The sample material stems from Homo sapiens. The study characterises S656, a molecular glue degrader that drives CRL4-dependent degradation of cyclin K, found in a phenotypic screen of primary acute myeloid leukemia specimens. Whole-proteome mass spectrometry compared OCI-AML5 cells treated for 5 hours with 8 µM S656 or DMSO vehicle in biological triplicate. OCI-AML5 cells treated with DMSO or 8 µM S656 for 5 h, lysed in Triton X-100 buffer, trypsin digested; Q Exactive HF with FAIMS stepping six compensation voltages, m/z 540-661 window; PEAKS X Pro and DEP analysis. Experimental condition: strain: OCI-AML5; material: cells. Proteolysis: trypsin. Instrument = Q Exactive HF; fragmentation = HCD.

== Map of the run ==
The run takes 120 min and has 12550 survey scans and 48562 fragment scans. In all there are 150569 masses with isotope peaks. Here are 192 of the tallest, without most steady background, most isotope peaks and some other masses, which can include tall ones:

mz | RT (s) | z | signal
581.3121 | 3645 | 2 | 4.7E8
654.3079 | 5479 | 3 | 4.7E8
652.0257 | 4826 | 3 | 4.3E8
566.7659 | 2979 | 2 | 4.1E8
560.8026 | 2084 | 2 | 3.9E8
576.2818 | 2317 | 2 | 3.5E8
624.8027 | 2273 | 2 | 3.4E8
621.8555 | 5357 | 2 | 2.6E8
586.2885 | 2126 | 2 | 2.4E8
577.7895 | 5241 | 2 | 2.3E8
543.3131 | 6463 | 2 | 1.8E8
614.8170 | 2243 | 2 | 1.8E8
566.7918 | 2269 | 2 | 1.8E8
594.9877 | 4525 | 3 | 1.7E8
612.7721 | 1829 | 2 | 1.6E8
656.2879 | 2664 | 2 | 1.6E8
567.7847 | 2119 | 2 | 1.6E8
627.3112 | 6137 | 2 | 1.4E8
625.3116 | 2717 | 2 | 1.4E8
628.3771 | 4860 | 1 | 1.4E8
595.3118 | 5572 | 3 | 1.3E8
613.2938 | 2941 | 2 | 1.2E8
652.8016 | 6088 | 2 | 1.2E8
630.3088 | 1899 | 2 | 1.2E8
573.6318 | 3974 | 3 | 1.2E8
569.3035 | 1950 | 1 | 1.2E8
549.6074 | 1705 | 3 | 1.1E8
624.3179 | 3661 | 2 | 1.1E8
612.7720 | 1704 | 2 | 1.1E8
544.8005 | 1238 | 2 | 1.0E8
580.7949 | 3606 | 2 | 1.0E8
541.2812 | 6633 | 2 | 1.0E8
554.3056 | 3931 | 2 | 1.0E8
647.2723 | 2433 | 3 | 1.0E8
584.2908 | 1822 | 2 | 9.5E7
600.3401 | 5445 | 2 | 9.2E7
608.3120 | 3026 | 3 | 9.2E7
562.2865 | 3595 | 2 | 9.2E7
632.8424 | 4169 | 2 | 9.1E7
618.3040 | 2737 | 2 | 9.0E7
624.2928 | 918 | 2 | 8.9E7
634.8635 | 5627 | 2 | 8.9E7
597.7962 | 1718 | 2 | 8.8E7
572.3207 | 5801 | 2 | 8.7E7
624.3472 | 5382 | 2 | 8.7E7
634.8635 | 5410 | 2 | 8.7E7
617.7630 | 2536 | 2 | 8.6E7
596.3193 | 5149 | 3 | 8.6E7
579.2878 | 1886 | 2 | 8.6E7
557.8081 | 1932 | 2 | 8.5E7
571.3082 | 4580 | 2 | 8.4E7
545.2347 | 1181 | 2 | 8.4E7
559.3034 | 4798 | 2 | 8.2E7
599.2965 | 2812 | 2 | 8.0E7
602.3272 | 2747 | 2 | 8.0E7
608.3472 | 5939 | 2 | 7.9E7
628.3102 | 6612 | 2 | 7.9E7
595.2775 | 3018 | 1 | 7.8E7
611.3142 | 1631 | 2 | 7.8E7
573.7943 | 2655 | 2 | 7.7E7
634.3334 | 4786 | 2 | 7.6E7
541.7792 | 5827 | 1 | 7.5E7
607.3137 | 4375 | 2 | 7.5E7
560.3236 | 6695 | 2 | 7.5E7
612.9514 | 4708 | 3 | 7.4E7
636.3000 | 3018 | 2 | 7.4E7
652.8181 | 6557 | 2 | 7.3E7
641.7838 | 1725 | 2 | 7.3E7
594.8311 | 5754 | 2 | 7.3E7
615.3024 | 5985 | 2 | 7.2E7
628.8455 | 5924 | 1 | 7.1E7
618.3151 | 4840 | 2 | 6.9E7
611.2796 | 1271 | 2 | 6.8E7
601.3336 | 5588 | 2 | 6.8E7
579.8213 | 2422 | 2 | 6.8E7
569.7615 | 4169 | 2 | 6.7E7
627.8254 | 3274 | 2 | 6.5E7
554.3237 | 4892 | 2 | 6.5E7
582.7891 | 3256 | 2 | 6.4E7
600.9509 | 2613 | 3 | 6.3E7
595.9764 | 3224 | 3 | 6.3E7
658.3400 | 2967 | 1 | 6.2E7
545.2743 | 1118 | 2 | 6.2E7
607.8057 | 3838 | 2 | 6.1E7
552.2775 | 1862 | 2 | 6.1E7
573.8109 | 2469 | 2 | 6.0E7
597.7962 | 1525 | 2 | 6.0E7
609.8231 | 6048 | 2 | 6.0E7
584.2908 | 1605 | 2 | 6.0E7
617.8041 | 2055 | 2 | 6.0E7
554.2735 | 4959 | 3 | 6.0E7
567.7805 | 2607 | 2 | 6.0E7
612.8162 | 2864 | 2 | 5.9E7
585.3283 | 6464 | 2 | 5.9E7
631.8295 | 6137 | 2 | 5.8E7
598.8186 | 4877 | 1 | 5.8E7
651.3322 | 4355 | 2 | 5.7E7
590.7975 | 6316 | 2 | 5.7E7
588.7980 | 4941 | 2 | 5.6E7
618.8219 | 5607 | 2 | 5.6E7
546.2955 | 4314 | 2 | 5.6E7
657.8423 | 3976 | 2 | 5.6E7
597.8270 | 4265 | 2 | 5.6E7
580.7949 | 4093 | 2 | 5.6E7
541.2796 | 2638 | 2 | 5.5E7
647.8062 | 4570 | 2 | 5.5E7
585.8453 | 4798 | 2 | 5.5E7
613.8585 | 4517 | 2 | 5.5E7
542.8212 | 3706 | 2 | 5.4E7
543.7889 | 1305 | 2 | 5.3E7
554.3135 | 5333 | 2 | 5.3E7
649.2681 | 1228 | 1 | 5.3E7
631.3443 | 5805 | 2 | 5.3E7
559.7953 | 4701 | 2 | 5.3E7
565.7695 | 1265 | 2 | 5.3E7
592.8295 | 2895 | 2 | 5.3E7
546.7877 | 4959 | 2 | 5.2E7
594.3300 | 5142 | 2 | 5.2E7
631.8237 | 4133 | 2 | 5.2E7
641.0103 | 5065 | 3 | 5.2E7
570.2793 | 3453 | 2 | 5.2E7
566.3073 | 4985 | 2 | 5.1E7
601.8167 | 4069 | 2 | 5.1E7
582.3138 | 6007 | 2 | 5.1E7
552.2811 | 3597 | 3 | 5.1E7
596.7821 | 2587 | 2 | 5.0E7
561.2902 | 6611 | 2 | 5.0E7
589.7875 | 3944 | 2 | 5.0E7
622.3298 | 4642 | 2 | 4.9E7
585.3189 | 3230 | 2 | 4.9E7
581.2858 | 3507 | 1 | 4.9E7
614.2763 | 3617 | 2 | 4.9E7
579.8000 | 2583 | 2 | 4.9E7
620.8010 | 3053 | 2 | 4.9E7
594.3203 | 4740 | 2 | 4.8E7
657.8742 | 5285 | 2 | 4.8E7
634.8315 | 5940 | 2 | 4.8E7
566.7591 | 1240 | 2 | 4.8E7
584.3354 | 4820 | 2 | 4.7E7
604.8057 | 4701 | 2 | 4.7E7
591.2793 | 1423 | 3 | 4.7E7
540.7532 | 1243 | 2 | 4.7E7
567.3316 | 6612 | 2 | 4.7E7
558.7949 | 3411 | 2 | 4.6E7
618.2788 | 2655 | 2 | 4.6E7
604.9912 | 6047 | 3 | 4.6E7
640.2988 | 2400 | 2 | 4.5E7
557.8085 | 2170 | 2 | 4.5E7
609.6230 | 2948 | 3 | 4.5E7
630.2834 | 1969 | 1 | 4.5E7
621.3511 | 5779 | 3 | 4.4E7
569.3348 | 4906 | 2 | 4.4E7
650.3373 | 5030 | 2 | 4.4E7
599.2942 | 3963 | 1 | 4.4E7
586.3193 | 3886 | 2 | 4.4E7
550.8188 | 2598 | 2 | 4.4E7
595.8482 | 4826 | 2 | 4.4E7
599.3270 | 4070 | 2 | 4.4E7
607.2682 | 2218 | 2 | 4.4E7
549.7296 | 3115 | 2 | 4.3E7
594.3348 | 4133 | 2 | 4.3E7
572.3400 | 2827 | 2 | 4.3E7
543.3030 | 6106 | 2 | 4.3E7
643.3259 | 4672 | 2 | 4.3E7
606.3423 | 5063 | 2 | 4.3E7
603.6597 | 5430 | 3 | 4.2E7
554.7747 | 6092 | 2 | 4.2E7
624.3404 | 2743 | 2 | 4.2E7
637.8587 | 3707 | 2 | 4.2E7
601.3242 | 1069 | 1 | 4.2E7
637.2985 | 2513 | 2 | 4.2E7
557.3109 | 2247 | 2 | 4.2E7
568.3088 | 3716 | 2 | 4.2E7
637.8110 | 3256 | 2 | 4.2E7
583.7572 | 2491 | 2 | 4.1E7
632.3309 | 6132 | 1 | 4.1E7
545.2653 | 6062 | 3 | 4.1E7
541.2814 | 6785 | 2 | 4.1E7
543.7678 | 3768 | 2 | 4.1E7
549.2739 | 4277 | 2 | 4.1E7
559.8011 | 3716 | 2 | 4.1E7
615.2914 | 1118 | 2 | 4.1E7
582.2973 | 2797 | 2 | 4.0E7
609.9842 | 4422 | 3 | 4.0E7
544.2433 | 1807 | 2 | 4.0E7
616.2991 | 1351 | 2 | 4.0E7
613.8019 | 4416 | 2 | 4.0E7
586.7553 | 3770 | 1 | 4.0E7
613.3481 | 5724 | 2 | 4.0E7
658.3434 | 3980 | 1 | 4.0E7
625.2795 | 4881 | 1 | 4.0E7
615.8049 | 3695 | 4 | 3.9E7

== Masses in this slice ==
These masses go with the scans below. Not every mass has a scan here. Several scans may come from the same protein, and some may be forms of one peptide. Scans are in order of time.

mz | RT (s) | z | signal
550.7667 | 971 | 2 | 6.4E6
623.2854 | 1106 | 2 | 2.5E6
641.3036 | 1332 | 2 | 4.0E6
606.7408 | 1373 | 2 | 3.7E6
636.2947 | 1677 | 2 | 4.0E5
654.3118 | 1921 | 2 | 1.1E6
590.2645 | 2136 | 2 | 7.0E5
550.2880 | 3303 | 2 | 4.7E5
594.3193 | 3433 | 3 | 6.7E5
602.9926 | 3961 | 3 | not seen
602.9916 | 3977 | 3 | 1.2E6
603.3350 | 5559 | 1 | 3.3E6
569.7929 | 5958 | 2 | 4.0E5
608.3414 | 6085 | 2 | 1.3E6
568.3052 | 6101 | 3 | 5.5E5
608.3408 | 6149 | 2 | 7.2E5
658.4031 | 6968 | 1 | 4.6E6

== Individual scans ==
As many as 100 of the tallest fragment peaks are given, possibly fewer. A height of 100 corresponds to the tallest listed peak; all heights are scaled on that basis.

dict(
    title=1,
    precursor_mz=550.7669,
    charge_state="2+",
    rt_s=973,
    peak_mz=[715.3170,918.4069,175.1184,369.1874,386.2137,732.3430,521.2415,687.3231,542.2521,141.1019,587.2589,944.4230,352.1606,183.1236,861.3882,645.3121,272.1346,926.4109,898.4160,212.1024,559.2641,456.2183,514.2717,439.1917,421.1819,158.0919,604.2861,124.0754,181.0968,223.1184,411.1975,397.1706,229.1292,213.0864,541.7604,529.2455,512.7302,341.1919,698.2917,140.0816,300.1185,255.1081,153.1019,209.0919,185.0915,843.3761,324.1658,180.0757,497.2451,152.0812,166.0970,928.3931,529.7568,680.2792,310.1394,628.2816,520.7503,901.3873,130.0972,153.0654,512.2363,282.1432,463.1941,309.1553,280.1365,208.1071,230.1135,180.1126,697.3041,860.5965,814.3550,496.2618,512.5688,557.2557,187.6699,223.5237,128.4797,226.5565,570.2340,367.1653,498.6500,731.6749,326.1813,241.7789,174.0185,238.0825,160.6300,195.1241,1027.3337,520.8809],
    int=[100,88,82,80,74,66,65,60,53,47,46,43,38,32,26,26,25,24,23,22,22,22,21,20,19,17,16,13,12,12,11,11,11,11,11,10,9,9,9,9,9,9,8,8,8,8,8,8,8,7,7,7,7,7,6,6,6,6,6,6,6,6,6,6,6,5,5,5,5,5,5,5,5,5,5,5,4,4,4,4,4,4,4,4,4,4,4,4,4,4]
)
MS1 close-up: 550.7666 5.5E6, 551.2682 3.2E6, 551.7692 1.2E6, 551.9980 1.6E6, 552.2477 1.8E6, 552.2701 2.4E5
Assigned peaks: y1 = 175.1184; y3 = 386.2137; y4 = 514.2717; y5 = 645.3121; y6 = 732.3430; y7 = 861.3882; y8 = 918.4069; b1 = 183.1236; b3 = 369.1874; b4 = 456.2183; b5 = 587.2589; b6 = 715.3170; b8 = 926.4109; y1-NH3 = 158.0919; y2-NH3 = 272.1346; y4-H2O = 496.2618; y4-NH3 = 497.2451; y5-NH3 = 628.2816; y7-H2O = 843.3761; y8-NH3 = 901.3873; b2-NH3 = 223.1184; b3-NH3 = 352.1606; b4-NH3 = 439.1917; b5-NH3 = 570.2340; b6-H2O = 697.3041; b6-NH3 = 698.2917; a3 = 341.1919; a5 = 559.2641; a6 = 687.3231; a8 = 898.4160; precursor-H2O++ = 541.7604; precursor-NH3++ = 542.2521; internal PN = 212.1024
Likeliest peptide: (+26.02)-RGESMQPNR
Probability correct: 90%
From: Eukaryotic translation initiation factor 3 subunit G (EIF3G, O75821)

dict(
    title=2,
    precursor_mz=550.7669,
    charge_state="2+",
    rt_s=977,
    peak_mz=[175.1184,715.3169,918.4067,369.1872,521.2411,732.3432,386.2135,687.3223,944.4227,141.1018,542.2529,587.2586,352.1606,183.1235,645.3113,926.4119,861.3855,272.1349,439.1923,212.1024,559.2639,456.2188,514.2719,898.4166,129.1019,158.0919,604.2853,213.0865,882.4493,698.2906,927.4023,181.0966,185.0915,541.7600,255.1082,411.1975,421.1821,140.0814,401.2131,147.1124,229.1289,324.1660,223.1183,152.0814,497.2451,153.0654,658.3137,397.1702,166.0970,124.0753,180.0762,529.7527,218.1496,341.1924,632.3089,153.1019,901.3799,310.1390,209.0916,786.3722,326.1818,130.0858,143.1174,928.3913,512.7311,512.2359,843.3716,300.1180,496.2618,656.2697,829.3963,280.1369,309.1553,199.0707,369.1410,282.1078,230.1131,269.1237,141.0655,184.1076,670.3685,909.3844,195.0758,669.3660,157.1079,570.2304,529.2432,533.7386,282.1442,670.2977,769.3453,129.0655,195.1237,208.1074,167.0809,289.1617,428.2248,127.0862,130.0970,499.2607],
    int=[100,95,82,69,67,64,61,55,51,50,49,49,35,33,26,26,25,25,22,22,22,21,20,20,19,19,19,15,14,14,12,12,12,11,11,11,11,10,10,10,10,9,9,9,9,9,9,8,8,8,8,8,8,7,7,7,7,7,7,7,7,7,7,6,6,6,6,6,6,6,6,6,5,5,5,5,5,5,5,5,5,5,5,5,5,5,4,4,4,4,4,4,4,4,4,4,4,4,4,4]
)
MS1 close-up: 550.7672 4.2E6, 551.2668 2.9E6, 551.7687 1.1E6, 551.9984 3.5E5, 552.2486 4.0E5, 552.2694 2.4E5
Same precursor as scan 1 and at about the same time. Shared peaks include that scan's b8, y1, y3, y4, y5, y6, y7 and y8.
Assigned peaks: y1 = 175.1184; y2 = 289.1617; y3 = 386.2135; y4 = 514.2719; y5 = 645.3113; y6 = 732.3432; y7 = 861.3855; y8 = 918.4067; b1 = 183.1235; b3 = 369.1872; b4 = 456.2188; b5 = 587.2586; b6 = 715.3169; b8 = 926.4119; y1-H2O = 157.1079; y1-NH3 = 158.0919; y2-NH3 = 272.1349; y4-H2O = 496.2618; y4-NH3 = 497.2451; y7-H2O = 843.3716; y8-NH3 = 901.3799; b2-NH3 = 223.1183; b3-NH3 = 352.1606; b4-NH3 = 439.1923; b5-NH3 = 570.2304; b6-NH3 = 698.2906; b8-NH3 = 909.3844; a3 = 341.1924; a4 = 428.2248; a5 = 559.2639; a6 = 687.3223; a8 = 898.4166; precursor-H2O++ = 541.7600; precursor-NH3++ = 542.2529; internal PN-CO = 184.1076; internal PN = 212.1024
Likeliest peptide: (+26.02)-RGESMQPNR
Probability correct: 90%
From: Eukaryotic translation initiation factor 3 subunit G (EIF3G, O75821)

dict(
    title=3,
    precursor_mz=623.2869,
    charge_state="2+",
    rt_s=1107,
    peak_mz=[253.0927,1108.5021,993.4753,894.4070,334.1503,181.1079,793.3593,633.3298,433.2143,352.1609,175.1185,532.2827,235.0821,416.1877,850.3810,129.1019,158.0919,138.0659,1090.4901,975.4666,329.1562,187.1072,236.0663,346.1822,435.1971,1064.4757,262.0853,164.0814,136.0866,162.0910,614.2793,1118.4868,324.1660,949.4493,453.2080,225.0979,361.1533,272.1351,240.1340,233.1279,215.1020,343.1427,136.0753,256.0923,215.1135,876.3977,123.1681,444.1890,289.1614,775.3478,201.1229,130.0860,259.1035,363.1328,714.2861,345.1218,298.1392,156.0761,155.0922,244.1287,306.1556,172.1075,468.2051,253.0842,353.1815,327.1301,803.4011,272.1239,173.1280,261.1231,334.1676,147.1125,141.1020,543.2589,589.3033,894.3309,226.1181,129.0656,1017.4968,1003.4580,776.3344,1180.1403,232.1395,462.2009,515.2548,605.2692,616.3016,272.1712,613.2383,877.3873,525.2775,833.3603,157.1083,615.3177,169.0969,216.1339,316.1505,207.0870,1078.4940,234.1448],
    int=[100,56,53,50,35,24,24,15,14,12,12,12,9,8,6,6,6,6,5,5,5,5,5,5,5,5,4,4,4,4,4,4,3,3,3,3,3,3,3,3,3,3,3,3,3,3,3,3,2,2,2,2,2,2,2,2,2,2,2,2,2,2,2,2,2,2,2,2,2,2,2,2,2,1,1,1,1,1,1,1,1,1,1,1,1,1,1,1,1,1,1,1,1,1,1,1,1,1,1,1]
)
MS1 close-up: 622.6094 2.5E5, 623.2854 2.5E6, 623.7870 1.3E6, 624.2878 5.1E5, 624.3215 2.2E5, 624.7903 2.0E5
Assigned peaks: y1 = 175.1185; y2 = 232.1395; y3 = 289.1614; y4 = 346.1822; y5 = 433.2143; y6 = 532.2827; y7 = 633.3298; y8 = 793.3593; y9 = 894.4070; y10 = 993.4753; y11 = 1108.5021; b2 = 253.0927; b3 = 352.1609; b4 = 453.2080; b5 = 613.2383; b6 = 714.2861; y1-H2O = 157.1083; y1-NH3 = 158.0919; y2-NH3 = 215.1135; y3-NH3 = 272.1351; y4-NH3 = 329.1562; y5-NH3 = 416.1877; y6-NH3 = 515.2548; y7-H2O = 615.3177; y7-NH3 = 616.3016; y8-H2O = 775.3478; y8-NH3 = 776.3344; y9-H2O = 876.3977; y9-NH3 = 877.3873; y10-H2O = 975.4666; y11-H2O = 1090.4901; b2-H2O = 235.0821; b3-H2O = 334.1503; b4-H2O = 435.1971; a2 = 225.0979; a3 = 324.1660; precursor-H2O++ = 614.2793; internal VS-H2O = 169.0969; internal VT-CO = 173.1280; internal VS = 187.1072; internal VT = 201.1229; internal DV = 215.1020; internal VSG-H2O = 226.1181; internal VSG = 244.1287; internal SGGG = 259.1035; internal TC(+57.02) = 262.0853; internal DVT-H2O = 298.1392; internal DVT = 316.1505; internal VTC(+57.02)-H2O = 343.1427; internal TC(+57.02)T-H2O = 345.1218; internal VTC(+57.02) = 361.1533; internal TC(+57.02)T = 363.1328; internal VTC(+57.02)T = 462.2009
Likeliest peptide: HDVTC(+57.02)TVSGGGR
Probability correct: 99%
From: Small ribosomal subunit protein uS9m (MRPS9, P82933)

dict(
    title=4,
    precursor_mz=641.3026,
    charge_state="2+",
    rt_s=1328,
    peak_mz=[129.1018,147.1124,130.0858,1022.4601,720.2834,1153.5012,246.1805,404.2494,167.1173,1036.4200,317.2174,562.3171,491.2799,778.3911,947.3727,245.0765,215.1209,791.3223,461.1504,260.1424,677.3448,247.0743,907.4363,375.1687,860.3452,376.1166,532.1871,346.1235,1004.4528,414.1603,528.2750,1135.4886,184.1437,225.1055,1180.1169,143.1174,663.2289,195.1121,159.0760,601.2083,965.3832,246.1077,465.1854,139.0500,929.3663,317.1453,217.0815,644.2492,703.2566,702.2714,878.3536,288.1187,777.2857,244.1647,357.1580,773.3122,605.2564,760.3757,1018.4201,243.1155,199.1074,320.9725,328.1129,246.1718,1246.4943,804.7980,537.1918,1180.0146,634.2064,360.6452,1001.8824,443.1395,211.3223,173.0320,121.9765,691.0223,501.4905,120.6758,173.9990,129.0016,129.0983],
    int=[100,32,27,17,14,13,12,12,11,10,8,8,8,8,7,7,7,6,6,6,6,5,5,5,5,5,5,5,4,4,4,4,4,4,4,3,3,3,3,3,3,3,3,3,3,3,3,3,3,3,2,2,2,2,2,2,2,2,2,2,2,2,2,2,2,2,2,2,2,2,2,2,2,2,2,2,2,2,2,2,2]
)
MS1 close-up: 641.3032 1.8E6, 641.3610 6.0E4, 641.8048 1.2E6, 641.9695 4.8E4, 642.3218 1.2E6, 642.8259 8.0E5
Assigned peaks: y1 = 147.1124; y2 = 246.1805; y3 = 317.2174; y4 = 404.2494; y5 = 491.2799; y6 = 562.3171; y7 = 677.3448; y8 = 778.3911; y9 = 907.4363; y10 = 1022.4601; y11 = 1153.5012; b2 = 260.1424; b3 = 375.1687; b5 = 605.2564; b6 = 720.2834; b6++ = 360.6452; b7 = 791.3223; b8 = 878.3536; b9 = 965.3832; b10 = 1036.4200; b11 = 1135.4886; y1-H2O = 129.1018; y1-NH3 = 130.0858; y8-H2O = 760.3757; y10-H2O = 1004.4528; b2-NH3 = 243.1155; b3-H2O = 357.1580; b6-H2O = 702.2714; b6-NH3 = 703.2566; b7-H2O = 773.3122; b8-H2O = 860.3452; b9-H2O = 947.3727; b10-H2O = 1018.4201; internal AS = 159.0760; internal TD = 217.0815; internal DE = 245.0765; internal ASS = 246.1077; internal MD = 247.0743; internal TDA = 288.1187; internal ASSA = 317.1453; internal DET-H2O = 328.1129; internal DET = 346.1235; internal MDE = 376.1166; internal DETD = 461.1504
Likeliest peptide: KMDETDASSAVK
Probability correct: 99%
From: TAR DNA-binding protein 43 (TARDBP, Q13148)

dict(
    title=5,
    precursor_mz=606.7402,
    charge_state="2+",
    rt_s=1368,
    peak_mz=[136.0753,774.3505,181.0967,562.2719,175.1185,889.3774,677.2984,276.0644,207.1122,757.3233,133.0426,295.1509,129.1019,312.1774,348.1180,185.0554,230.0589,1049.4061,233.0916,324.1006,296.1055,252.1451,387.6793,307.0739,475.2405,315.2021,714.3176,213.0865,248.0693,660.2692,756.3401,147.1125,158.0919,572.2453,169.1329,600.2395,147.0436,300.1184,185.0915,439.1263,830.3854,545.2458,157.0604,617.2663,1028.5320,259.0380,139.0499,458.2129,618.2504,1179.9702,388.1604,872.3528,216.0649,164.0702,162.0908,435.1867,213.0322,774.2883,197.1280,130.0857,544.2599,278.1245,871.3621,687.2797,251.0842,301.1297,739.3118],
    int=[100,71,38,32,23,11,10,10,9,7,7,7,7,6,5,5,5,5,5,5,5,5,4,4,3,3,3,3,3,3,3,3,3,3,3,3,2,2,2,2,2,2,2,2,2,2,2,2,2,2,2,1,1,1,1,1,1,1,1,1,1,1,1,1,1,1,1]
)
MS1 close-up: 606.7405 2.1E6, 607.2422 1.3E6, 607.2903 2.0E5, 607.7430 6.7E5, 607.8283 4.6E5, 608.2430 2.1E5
Assigned peaks: y1 = 175.1185; y2 = 312.1774; y3 = 475.2405; y4 = 562.2719; y5 = 677.2984; y6 = 774.3505; y6++ = 387.6793; y7 = 889.3774; y8 = 1049.4061; b2 = 324.1006; b3 = 439.1263; y1-NH3 = 158.0919; y2-NH3 = 295.1509; y3-NH3 = 458.2129; y4-H2O = 544.2599; y4-NH3 = 545.2458; y5-NH3 = 660.2692; y6-H2O = 756.3401; y6-NH3 = 757.3233; y7-H2O = 871.3621; y7-NH3 = 872.3528; a2 = 296.1055; internal DP-CO = 185.0915; internal DP = 213.0865; internal C(+57.02)D-CO = 248.0693; internal C(+57.02)D = 276.0644; internal PDS = 300.1184; internal YH = 301.1297; internal SYH = 388.1604; internal PDSYH = 600.2395; immonium C(cam) = 133.0426; immonium Y = 136.0753
Likeliest peptide: YC(+57.02)DPDSYHR
Probability correct: 99%
From: Splicing factor U2AF 65 kDa subunit (U2AF2, P26368)

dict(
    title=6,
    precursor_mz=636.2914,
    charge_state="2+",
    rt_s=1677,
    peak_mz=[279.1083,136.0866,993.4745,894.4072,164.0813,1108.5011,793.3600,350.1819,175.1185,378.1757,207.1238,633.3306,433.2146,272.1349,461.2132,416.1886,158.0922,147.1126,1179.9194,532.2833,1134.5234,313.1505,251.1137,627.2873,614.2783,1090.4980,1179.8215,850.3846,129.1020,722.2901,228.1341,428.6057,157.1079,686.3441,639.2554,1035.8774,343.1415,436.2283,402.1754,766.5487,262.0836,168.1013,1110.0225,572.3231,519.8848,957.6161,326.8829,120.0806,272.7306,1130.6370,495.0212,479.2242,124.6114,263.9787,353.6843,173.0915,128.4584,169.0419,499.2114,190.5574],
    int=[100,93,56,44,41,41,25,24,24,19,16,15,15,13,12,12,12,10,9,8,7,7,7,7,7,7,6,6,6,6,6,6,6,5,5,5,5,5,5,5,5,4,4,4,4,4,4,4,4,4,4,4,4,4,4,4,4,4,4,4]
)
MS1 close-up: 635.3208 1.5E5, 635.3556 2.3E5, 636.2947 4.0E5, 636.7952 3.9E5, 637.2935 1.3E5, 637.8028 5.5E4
Relative to scan 3, the neutral mass is about 26.01 Da heavier. The peaks in common include scan 3's y1, y5, y6, y7, y8, y9, y10 and y11. Shifted by that mass: that scan's b2 to 279.1083, b3 to 378.1757, b4 to 479.2242, b5 to 639.2554.
Assigned peaks: y1 = 175.1185; y5 = 433.2146; y6 = 532.2833; y7 = 633.3306; y8 = 793.3600; y9 = 894.4072; y10 = 993.4745; y11 = 1108.5011; b1 = 164.0813; b2 = 279.1083; b3 = 378.1757; b4 = 479.2242; b5 = 639.2554; y1-H2O = 157.1079; y1-NH3 = 158.0922; y3-NH3 = 272.1349; y5-NH3 = 416.1886; y11-H2O = 1090.4980; b4-H2O = 461.2132; b6-H2O = 722.2901; a1 = 136.0866; a2 = 251.1137; a3 = 350.1819; precursor-H2O++ = 627.2873; internal TC(+57.02) = 262.0836
Likeliest peptide: (+26.02)-HDVTC(+57.02)TVSGGGR
Probability correct: 90%
From: Small ribosomal subunit protein uS9m (MRPS9, P82933)

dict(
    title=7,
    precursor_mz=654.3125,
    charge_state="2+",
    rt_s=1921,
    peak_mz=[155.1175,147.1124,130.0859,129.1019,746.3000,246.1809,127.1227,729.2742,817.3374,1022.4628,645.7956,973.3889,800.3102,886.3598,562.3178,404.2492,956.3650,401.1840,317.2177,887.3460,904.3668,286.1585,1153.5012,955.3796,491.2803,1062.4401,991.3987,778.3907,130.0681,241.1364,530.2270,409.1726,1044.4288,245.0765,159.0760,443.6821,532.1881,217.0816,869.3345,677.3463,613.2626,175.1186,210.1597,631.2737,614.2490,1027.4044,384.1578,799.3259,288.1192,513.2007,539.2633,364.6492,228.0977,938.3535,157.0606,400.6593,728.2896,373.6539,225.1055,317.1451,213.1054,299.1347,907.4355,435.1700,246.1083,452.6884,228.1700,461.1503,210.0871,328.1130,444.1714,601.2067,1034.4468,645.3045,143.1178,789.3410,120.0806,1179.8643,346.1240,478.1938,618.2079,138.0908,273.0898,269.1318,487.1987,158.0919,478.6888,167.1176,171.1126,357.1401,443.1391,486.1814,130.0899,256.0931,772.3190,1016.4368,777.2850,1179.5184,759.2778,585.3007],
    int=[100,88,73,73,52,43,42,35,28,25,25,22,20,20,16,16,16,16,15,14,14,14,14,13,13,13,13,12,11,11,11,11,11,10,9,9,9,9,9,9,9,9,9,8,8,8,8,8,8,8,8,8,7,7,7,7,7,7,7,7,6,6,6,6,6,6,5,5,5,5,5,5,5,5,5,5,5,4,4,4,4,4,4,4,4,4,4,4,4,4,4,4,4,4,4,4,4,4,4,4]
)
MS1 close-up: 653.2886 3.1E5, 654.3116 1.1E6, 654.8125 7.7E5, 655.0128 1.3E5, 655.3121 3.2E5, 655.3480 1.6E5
Relative to scan 4, the neutral mass is about 26.02 Da heavier. Shared peaks include that scan's y4, y5, y6, y7, y8, y9, y10 and y11. Moved by the same mass, divided by the ion's charge: that scan's b2 to 286.1585, b3 to 401.1840, b5 to 631.2737, b6 to 746.3000, b6++ to 373.6539.
Assigned peaks: y1 = 147.1124; y2 = 246.1809; y3 = 317.2177; y4 = 404.2492; y5 = 491.2803; y6 = 562.3178; y7 = 677.3463; y8 = 778.3907; y9 = 907.4355; y10 = 1022.4628; y11 = 1153.5012; b1 = 155.1175; b2 = 286.1585; b3 = 401.1840; b4 = 530.2270; b5 = 631.2737; b6 = 746.3000; b6++ = 373.6539; b7 = 817.3374; b7++ = 409.1726; b8 = 904.3668; b8++ = 452.6884; b9 = 991.3987; b10 = 1062.4401; y1-H2O = 129.1019; y1-NH3 = 130.0859; y2-H2O = 228.1700; b2-NH3 = 269.1318; b3-NH3 = 384.1578; b4-NH3 = 513.2007; b5-H2O = 613.2626; b5-NH3 = 614.2490; b6-H2O = 728.2896; b6-NH3 = 729.2742; b6-H2O++ = 364.6492; b7-H2O = 799.3259; b7-NH3 = 800.3102; b7-NH3++ = 400.6593; b8-H2O = 886.3598; b8-NH3 = 887.3460; b8-H2O++ = 443.6821; b8-NH3++ = 444.1714; b9-H2O = 973.3889; b9-H2O++ = 487.1987; b10-H2O = 1044.4288; a1 = 127.1227; a7 = 789.3410; a10 = 1034.4468; precursor-H2O++ = 645.3045; precursor-NH3++ = 645.7956; internal AV-CO = 143.1178; internal AS = 159.0760; internal AV = 171.1126; internal TD = 217.0816; internal ASS-H2O = 228.0977; internal DE = 245.0765; internal ASS = 246.1083; internal TDA = 288.1192; internal ASSA = 317.1451; internal DET-H2O = 328.1130; internal DET = 346.1240; internal DETD = 461.1503
Likeliest peptide: (+26.02)-KMDETDASSAVK
Probability correct: 90%
From: TAR DNA-binding protein 43 (TARDBP, Q13148)

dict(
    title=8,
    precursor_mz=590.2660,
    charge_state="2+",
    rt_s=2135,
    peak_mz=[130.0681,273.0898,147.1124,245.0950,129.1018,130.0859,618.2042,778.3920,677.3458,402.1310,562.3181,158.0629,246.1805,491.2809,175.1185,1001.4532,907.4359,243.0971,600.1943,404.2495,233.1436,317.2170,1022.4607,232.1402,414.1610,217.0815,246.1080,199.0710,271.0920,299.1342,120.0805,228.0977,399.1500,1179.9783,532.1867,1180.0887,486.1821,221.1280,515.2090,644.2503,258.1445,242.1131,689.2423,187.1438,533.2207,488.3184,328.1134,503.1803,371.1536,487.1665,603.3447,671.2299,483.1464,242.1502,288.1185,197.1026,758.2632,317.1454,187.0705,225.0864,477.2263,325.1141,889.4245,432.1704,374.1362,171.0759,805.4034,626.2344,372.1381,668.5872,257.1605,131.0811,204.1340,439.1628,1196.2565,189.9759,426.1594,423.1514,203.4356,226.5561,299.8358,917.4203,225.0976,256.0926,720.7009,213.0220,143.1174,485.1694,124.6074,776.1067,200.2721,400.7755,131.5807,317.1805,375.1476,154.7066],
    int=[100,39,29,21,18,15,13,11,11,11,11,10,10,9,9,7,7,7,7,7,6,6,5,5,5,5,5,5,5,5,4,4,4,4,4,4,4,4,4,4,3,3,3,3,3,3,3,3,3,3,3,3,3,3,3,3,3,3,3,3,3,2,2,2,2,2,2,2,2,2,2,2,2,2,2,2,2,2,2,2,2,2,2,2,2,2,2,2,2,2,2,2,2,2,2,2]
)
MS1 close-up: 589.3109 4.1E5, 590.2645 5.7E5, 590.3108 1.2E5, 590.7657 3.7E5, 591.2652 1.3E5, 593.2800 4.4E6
Compared with scan 7, this peptide measures about 128.09 Da lighter. Recurring here: that scan's y3, y4, y5, y6, y7, y8, y9 and y10. Moved by the same mass: scan 7's b2 to 158.0629 (b1 here), b3 to 273.0898 (b2 here), b4 to 402.1310 (b3 here), b5 to 503.1803 (b4 here), b6 to 618.2042 (b5 here).
Assigned peaks: y1 = 147.1124; y2 = 246.1805; y3 = 317.2170; y4 = 404.2495; y5 = 491.2809; y6 = 562.3181; y7 = 677.3458; y8 = 778.3920; y9 = 907.4359; y10 = 1022.4607; b1 = 158.0629; b2 = 273.0898; b3 = 402.1310; b4 = 503.1803; b5 = 618.2042; b6 = 689.2423; y1-H2O = 129.1018; y1-NH3 = 130.0859; y9-H2O = 889.4245; b4-H2O = 485.1694; b5-H2O = 600.1943; b6-H2O = 671.2299; b7-H2O = 758.2632; a1 = 130.0681; a2 = 245.0950; a3 = 374.1362; internal DA = 187.0705; internal TD-H2O = 199.0710; internal TD = 217.0815; internal ASS-H2O = 228.0977; internal ASS = 246.1080; internal SAV = 258.1445; internal TDA = 288.1185; internal ASSA = 317.1454; internal TDAS = 375.1476
Likeliest peptide: (+26.02)-MDETDASSAVK
Probability correct: 85%
From: TAR DNA-binding protein 43 (TARDBP, Q13148)

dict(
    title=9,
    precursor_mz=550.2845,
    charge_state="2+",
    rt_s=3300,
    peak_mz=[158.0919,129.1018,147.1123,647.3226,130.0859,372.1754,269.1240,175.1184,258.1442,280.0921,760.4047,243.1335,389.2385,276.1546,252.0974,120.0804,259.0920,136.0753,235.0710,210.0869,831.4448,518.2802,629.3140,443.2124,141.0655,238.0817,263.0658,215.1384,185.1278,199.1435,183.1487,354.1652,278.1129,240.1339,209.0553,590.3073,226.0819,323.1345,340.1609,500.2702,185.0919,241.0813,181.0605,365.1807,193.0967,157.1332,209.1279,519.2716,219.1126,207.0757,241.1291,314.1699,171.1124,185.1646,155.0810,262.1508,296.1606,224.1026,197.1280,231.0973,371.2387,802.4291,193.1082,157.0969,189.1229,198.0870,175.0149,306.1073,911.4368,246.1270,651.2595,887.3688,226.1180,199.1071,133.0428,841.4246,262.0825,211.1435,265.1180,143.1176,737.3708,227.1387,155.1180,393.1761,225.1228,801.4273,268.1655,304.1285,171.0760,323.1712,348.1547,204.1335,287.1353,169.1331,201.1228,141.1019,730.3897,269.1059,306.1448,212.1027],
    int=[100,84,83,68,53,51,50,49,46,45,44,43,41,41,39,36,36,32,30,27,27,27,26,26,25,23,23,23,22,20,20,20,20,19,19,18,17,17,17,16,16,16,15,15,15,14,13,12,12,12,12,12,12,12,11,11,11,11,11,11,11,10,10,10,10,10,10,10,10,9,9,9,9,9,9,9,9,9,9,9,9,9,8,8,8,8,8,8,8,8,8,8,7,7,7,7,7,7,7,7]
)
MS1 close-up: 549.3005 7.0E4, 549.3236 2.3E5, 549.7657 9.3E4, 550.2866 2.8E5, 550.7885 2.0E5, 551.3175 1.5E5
Assigned peaks: y1 = 147.1123; y2 = 276.1546; y3 = 389.2385; y4 = 518.2802; y5 = 647.3226; y6 = 760.4047; y7 = 831.4448; b1 = 141.0655; b2 = 269.1240; b3 = 340.1609; y1-H2O = 129.1018; y1-NH3 = 130.0859; y2-H2O = 258.1442; y4-H2O = 500.2702; y5-H2O = 629.3140; b2-NH3 = 252.0974; b3-NH3 = 323.1345; a2 = 241.1291; internal AIE-H2O = 296.1606; internal AIE = 314.1699; internal IEE-H2O = 354.1652; internal IEE = 372.1754; internal AIEE = 443.2124
Likeliest peptide: (+26.02)-NQAIEELEK
Probability correct: 90%
From: Serine/threonine-protein kinase 26 (STK26, Q9P289)

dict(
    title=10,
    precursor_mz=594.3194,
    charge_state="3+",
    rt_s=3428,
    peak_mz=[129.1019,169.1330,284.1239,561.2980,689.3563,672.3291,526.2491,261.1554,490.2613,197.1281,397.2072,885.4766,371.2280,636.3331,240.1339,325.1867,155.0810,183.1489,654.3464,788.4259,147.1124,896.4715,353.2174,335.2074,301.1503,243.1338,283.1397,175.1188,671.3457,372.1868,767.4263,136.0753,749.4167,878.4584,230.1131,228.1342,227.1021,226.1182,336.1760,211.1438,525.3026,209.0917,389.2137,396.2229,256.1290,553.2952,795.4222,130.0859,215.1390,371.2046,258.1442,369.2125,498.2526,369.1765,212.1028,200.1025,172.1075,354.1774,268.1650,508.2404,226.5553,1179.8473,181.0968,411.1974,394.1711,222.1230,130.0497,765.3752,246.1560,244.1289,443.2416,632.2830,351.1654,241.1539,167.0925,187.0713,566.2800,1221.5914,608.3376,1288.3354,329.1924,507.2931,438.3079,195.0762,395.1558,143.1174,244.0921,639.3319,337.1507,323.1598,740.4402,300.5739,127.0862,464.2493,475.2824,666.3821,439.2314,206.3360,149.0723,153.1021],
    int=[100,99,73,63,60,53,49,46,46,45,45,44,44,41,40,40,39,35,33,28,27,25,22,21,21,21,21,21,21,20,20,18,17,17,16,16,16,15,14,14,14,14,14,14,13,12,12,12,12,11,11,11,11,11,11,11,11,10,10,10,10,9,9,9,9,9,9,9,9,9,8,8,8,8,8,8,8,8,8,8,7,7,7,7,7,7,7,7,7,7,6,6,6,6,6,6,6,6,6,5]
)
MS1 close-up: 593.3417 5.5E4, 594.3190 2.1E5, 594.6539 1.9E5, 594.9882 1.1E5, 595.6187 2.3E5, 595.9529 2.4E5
Assigned peaks: y1 = 147.1124; y2 = 261.1554; y3 = 389.2137; y4 = 490.2613; y5 = 561.2980; y6 = 689.3563; y7 = 788.4259; y8 = 885.4766; y8++ = 443.2416; b2 = 258.1442; b3 = 371.2280; b5 = 525.3026; b6 = 654.3464; b7 = 767.4263; b8 = 896.4715; y1-H2O = 129.1019; y1-NH3 = 130.0859; y2-NH3 = 244.1289; y3-H2O = 371.2046; y3-NH3 = 372.1868; y6-H2O = 671.3457; y6-NH3 = 672.3291; y6-H2O++ = 336.1760; b2-H2O = 240.1339; b3-H2O = 353.2174; b5-H2O = 507.2931; b6-H2O = 636.3331; b7-H2O = 749.4167; b8-H2O = 878.4584; internal LPG = 268.1650; internal QAT-H2O = 283.1397; internal PGE = 284.1239; internal QAT = 301.1503; internal PVQ = 325.1867; internal PVQA = 396.2229; internal LPGE = 397.2072; internal PGELE = 526.2491
Likeliest peptide: EKLPGELEPVQATQNK
Probability correct: 99%
From: Eukaryotic translation initiation factor 3 subunit G (EIF3G, O75821)

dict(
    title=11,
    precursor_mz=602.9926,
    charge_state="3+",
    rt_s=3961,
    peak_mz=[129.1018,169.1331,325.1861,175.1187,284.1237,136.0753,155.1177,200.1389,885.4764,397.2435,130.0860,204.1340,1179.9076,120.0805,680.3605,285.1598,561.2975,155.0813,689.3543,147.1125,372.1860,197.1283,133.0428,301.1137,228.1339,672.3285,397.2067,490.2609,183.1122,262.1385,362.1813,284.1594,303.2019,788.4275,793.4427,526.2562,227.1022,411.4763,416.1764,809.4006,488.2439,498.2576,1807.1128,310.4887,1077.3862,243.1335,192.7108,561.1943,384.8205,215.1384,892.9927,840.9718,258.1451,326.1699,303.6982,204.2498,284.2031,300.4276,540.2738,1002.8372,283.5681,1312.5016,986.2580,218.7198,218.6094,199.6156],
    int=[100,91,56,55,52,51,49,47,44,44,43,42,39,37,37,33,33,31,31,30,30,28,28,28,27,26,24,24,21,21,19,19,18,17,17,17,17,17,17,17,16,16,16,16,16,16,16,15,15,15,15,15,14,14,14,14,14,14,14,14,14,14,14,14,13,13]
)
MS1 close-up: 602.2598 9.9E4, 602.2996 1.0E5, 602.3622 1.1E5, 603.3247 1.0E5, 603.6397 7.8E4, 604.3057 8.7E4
Against scan 10, the neutral mass is about 26.02 Da heavier. The peaks in common include that scan's y1, y4, y5, y6, y7 and y8. Shifted by that mass: that scan's b2 to 284.1594, b3 to 397.2435, b6 to 680.3605, b7 to 793.4427.
Assigned peaks: y1 = 147.1125; y4 = 490.2609; y5 = 561.2975; y6 = 689.3543; y7 = 788.4275; y8 = 885.4764; b2 = 284.1594; b3 = 397.2435; b6 = 680.3605; b7 = 793.4427; y1-H2O = 129.1018; y1-NH3 = 130.0860; y3-NH3 = 372.1860; y6-NH3 = 672.3285; internal PGE = 284.1237; internal PVQ = 325.1861; internal EPV = 326.1699; internal LPGE = 397.2067
Likeliest peptide: (+26.02)-EKLPGELEPVQATQNK
Probability correct: 85%
From: Eukaryotic translation initiation factor 3 subunit G (EIF3G, O75821)

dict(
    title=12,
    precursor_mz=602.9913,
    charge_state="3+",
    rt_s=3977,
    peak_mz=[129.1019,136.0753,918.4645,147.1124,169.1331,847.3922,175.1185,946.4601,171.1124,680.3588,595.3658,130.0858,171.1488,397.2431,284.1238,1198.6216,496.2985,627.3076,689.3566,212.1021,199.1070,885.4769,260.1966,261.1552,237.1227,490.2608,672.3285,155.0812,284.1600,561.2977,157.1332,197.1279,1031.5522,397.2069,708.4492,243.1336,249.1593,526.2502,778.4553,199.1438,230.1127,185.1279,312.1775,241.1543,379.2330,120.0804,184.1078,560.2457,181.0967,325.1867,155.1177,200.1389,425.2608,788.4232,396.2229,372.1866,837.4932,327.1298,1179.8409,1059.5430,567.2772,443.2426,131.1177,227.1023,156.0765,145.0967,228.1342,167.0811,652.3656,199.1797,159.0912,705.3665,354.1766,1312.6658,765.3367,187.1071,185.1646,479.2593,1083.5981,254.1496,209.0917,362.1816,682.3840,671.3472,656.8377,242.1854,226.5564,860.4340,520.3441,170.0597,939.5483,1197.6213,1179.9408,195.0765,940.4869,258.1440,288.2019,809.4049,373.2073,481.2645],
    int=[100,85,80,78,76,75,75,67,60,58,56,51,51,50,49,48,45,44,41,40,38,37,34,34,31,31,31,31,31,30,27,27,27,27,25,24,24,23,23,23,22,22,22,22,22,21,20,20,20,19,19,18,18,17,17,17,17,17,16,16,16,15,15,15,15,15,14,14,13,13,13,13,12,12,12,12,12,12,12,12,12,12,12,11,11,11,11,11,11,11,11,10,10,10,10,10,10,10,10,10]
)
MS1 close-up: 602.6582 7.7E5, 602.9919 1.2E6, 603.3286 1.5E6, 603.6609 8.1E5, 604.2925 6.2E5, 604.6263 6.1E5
Same precursor as scan 11 and at about the same time. Shared peaks include scan 11's b3, b6, y1, y4, y5, y6, y7 and y8.
Assigned peaks: y1 = 147.1124; y2 = 261.1552; y4 = 490.2608; y5 = 561.2977; y6 = 689.3566; y7 = 788.4232; y8 = 885.4769; y8++ = 443.2426; b2 = 284.1600; b3 = 397.2431; b6 = 680.3588; y1-H2O = 129.1019; y1-NH3 = 130.0858; y3-NH3 = 372.1866; y4-NH3++ = 237.1227; y6-H2O = 671.3472; y6-NH3 = 672.3285; b3-H2O = 379.2330; a6 = 652.3656; internal PGE = 284.1238; internal PVQ = 325.1867; internal PVQA = 396.2229; internal LPGE = 397.2069; internal PGELE = 526.2502
Likeliest peptide: (+26.02)-EKLPGELEPVQATQNK
Probability correct: 85%
From: Eukaryotic translation initiation factor 3 subunit G (EIF3G, O75821)

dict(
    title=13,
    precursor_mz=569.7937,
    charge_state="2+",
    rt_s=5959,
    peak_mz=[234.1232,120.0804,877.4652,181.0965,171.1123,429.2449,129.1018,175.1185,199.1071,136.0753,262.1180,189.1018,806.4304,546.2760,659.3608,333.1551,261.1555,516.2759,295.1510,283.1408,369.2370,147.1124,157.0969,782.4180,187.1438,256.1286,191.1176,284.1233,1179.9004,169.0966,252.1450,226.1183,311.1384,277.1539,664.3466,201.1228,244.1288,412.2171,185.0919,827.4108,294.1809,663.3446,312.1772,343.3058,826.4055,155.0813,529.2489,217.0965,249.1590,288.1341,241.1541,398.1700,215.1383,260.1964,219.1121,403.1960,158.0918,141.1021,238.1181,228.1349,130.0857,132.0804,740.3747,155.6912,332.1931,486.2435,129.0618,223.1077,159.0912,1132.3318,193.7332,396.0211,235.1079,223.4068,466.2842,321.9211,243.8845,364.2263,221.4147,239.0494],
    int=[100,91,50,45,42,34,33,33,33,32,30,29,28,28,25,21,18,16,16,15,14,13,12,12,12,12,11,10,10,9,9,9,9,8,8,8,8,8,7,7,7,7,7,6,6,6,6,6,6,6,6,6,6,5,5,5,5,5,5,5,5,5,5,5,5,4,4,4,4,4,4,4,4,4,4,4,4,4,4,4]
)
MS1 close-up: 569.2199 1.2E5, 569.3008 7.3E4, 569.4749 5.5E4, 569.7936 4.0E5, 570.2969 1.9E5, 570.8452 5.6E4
Assigned peaks: y1 = 175.1185; y2 = 312.1772; y4 = 546.2760; y5 = 659.3608; y6 = 806.4304; y7 = 877.4652; b2 = 262.1180; b3 = 333.1551; b7 = 827.4108; y1-NH3 = 158.0918; y2-NH3 = 295.1510; y4-NH3 = 529.2489; a2 = 234.1232; internal FA-CO = 191.1176; internal IS = 201.1228; internal SF-H2O = 217.0965; internal FA = 219.1121; internal SF = 235.1079; internal AFI = 332.1931; immonium F = 120.0804
Likeliest peptide: (+57.02)-GFAFISFHR
Probability correct: 70%
From: Eukaryotic translation initiation factor 3 subunit G (EIF3G, O75821), if the peptide is right

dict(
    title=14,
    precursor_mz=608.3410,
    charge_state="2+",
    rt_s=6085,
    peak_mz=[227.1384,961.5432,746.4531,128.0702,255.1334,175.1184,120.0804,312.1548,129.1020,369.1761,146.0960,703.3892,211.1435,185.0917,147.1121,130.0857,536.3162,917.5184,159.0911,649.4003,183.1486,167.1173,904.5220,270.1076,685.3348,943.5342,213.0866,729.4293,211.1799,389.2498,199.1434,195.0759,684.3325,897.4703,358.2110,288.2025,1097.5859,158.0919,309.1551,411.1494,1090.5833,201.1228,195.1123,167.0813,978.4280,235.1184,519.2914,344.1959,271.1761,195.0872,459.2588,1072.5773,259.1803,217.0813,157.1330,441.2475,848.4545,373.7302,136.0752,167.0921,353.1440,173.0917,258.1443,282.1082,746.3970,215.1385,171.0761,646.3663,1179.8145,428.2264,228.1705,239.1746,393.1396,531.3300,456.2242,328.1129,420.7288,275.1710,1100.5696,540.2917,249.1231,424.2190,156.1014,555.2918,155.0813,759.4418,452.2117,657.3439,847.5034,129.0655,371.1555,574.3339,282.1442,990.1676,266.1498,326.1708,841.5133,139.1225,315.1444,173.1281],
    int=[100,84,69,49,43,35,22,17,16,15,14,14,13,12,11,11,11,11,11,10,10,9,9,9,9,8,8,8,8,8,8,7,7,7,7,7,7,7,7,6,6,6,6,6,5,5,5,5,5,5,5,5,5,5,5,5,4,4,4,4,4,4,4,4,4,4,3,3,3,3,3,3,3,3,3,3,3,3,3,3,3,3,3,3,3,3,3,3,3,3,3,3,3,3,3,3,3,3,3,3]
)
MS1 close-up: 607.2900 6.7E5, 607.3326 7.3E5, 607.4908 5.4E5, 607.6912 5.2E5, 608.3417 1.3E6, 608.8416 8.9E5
Assigned peaks: y1 = 175.1184; y2 = 288.2025; y3 = 389.2498; y4 = 536.3162; y5 = 649.4003; y6 = 746.4531; y6++ = 373.7302; y7 = 847.5034; y8 = 904.5220; y9 = 961.5432; y10 = 1090.5833; b2 = 255.1334; b3 = 312.1548; b4 = 369.1761; y1-NH3 = 158.0919; y2-NH3 = 271.1761; y4-NH3 = 519.2914; y6-NH3 = 729.4293; y9-H2O = 943.5342; y10-H2O = 1072.5773; b5-H2O = 452.2117; a2 = 227.1384; internal PL-CO = 183.1486; internal PL = 211.1435; internal TL = 215.1385; internal FT = 249.1231; internal PLF = 358.2110; internal TPLF = 459.2588; immonium F = 120.0804
Likeliest peptide: (+26.02)-VEGGTPLFTLR
Probability correct: 80%
From: Dihydrolipoyllysine-residue succinyltransferase component of 2-oxoglutarate dehydrogenase complex, mitochondrial (DLST, P36957), if the peptide is right

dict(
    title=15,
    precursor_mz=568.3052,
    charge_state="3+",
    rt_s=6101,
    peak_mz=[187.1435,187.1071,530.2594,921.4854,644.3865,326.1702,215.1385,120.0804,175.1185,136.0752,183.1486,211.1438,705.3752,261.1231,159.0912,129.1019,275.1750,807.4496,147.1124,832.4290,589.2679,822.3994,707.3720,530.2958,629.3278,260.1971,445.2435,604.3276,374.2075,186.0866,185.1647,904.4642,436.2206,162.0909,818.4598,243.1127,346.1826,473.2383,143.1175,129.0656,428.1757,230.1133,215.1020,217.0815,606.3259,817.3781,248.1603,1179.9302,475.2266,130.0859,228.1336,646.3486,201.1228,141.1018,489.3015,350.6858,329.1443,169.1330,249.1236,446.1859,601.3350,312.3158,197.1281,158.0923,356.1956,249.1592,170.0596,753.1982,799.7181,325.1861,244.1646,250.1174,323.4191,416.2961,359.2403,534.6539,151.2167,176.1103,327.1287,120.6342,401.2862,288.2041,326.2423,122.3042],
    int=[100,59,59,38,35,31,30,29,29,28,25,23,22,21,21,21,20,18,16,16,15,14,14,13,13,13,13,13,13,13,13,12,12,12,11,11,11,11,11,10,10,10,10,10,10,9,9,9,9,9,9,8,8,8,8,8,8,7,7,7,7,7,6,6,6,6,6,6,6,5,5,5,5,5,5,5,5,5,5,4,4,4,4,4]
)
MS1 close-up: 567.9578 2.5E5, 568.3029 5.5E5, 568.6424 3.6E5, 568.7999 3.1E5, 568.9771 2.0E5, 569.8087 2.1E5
Assigned peaks: y1 = 147.1124; y2 = 260.1971; y4 = 489.3015; y5 = 604.3276; y6 = 705.3752; y7 = 818.4598; b2 = 211.1438; b3 = 326.1702; b4 = 473.2383; b5 = 530.2594; b6 = 629.3278; y1-H2O = 129.1019; y1-NH3 = 130.0859; a2 = 183.1486; a4 = 445.2435; a6 = 601.3350; internal GVA = 228.1336; internal TDTQ = 446.1859; immonium F = 120.0804
Likeliest peptide: (+26.02)-LADFGVAGQLTDTQIK
Probability correct: 90%
From: Serine/threonine-protein kinase 26 (STK26, Q9P289) (or a close relative)

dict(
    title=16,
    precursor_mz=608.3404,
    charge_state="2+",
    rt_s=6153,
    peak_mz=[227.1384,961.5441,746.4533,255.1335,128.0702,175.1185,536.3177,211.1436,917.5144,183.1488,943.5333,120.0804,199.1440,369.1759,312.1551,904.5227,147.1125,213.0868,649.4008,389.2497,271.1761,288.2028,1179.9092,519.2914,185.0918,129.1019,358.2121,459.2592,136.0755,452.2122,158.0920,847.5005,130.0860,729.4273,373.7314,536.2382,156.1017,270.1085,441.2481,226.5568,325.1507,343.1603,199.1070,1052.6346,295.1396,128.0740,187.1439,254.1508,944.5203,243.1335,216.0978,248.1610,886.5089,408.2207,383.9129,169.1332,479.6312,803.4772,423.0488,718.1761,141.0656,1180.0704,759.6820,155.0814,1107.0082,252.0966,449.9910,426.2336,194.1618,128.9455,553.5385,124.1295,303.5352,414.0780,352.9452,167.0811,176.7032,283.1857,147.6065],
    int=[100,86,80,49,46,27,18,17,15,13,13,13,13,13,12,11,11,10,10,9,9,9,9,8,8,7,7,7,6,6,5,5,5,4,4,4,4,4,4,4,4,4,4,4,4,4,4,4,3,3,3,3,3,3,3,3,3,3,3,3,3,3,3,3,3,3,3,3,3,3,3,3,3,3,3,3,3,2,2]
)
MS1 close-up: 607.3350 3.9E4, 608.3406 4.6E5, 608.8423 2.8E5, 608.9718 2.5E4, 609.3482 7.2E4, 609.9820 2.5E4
Assigned peaks: y1 = 175.1185; y2 = 288.2028; y3 = 389.2497; y4 = 536.3177; y5 = 649.4008; y6 = 746.4533; y6++ = 373.7314; y7 = 847.5005; y8 = 904.5227; y9 = 961.5441; b2 = 255.1335; b3 = 312.1551; b4 = 369.1759; y1-NH3 = 158.0920; y2-NH3 = 271.1761; y4-NH3 = 519.2914; y6-NH3 = 729.4273; y8-H2O = 886.5089; y9-H2O = 943.5333; y9-NH3 = 944.5203; b5-H2O = 452.2122; a2 = 227.1384; internal PL-CO = 183.1488; internal TP = 199.1070; internal PL = 211.1436; internal GGT = 216.0978; internal PLF = 358.2121; internal TPLF = 459.2592; immonium F = 120.0804
Likeliest peptide: (+26.02)-VEGGTPLFTLR
Probability correct: 80%
From: Dihydrolipoyllysine-residue succinyltransferase component of 2-oxoglutarate dehydrogenase complex, mitochondrial (DLST, P36957), if the peptide is right

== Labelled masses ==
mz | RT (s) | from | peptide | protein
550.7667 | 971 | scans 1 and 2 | (+26.02)-RGESMQPNR | EIF3G
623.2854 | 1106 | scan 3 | HDVTC(+57.02)TVSGGGR | MRPS9
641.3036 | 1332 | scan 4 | KMDETDASSAVK | TARDBP
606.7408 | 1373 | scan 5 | YC(+57.02)DPDSYHR | U2AF2
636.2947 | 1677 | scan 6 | (+26.02)-HDVTC(+57.02)TVSGGGR | MRPS9
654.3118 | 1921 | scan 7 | (+26.02)-KMDETDASSAVK | TARDBP
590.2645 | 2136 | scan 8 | (+26.02)-MDETDASSAVK | TARDBP
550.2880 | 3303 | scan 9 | (+26.02)-NQAIEELEK | STK26
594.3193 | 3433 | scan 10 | EKLPGELEPVQATQNK | EIF3G
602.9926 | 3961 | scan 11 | (+26.02)-EKLPGELEPVQATQNK | EIF3G
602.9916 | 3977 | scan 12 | (+26.02)-EKLPGELEPVQATQNK | EIF3G
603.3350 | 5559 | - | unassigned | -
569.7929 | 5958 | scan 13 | (+57.02)-GFAFISFHR (uncertain) | EIF3G, if the peptide is right
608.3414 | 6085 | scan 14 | (+26.02)-VEGGTPLFTLR (uncertain) | DLST, if the peptide is right
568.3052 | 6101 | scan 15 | (+26.02)-LADFGVAGQLTDTQIK | STK26 (or a close relative)
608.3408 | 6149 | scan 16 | (+26.02)-VEGGTPLFTLR (uncertain) | DLST, if the peptide is right
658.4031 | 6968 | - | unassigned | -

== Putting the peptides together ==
- Scans 1, 2, 10, 11 and 12: 2 peptides of Eukaryotic translation initiation factor 3 subunit G (EIF3G, O75821). These scans cover residues 194-209 and 225-233 of its 320 residues. Scan 13 may belong here too.
- Scans 4, 7 and 8: 2 peptides of TAR DNA-binding protein 43 (TARDBP, Q13148). These scans cover residues 84-95 of its 414 residues.
- Scans 9 and 15: 2 peptides of Serine/threonine-protein kinase 26 (STK26, Q9P289). These scans cover residues 160-175 and 375-383 of its 416 residues. 1 of the peptides could also come from a close relative.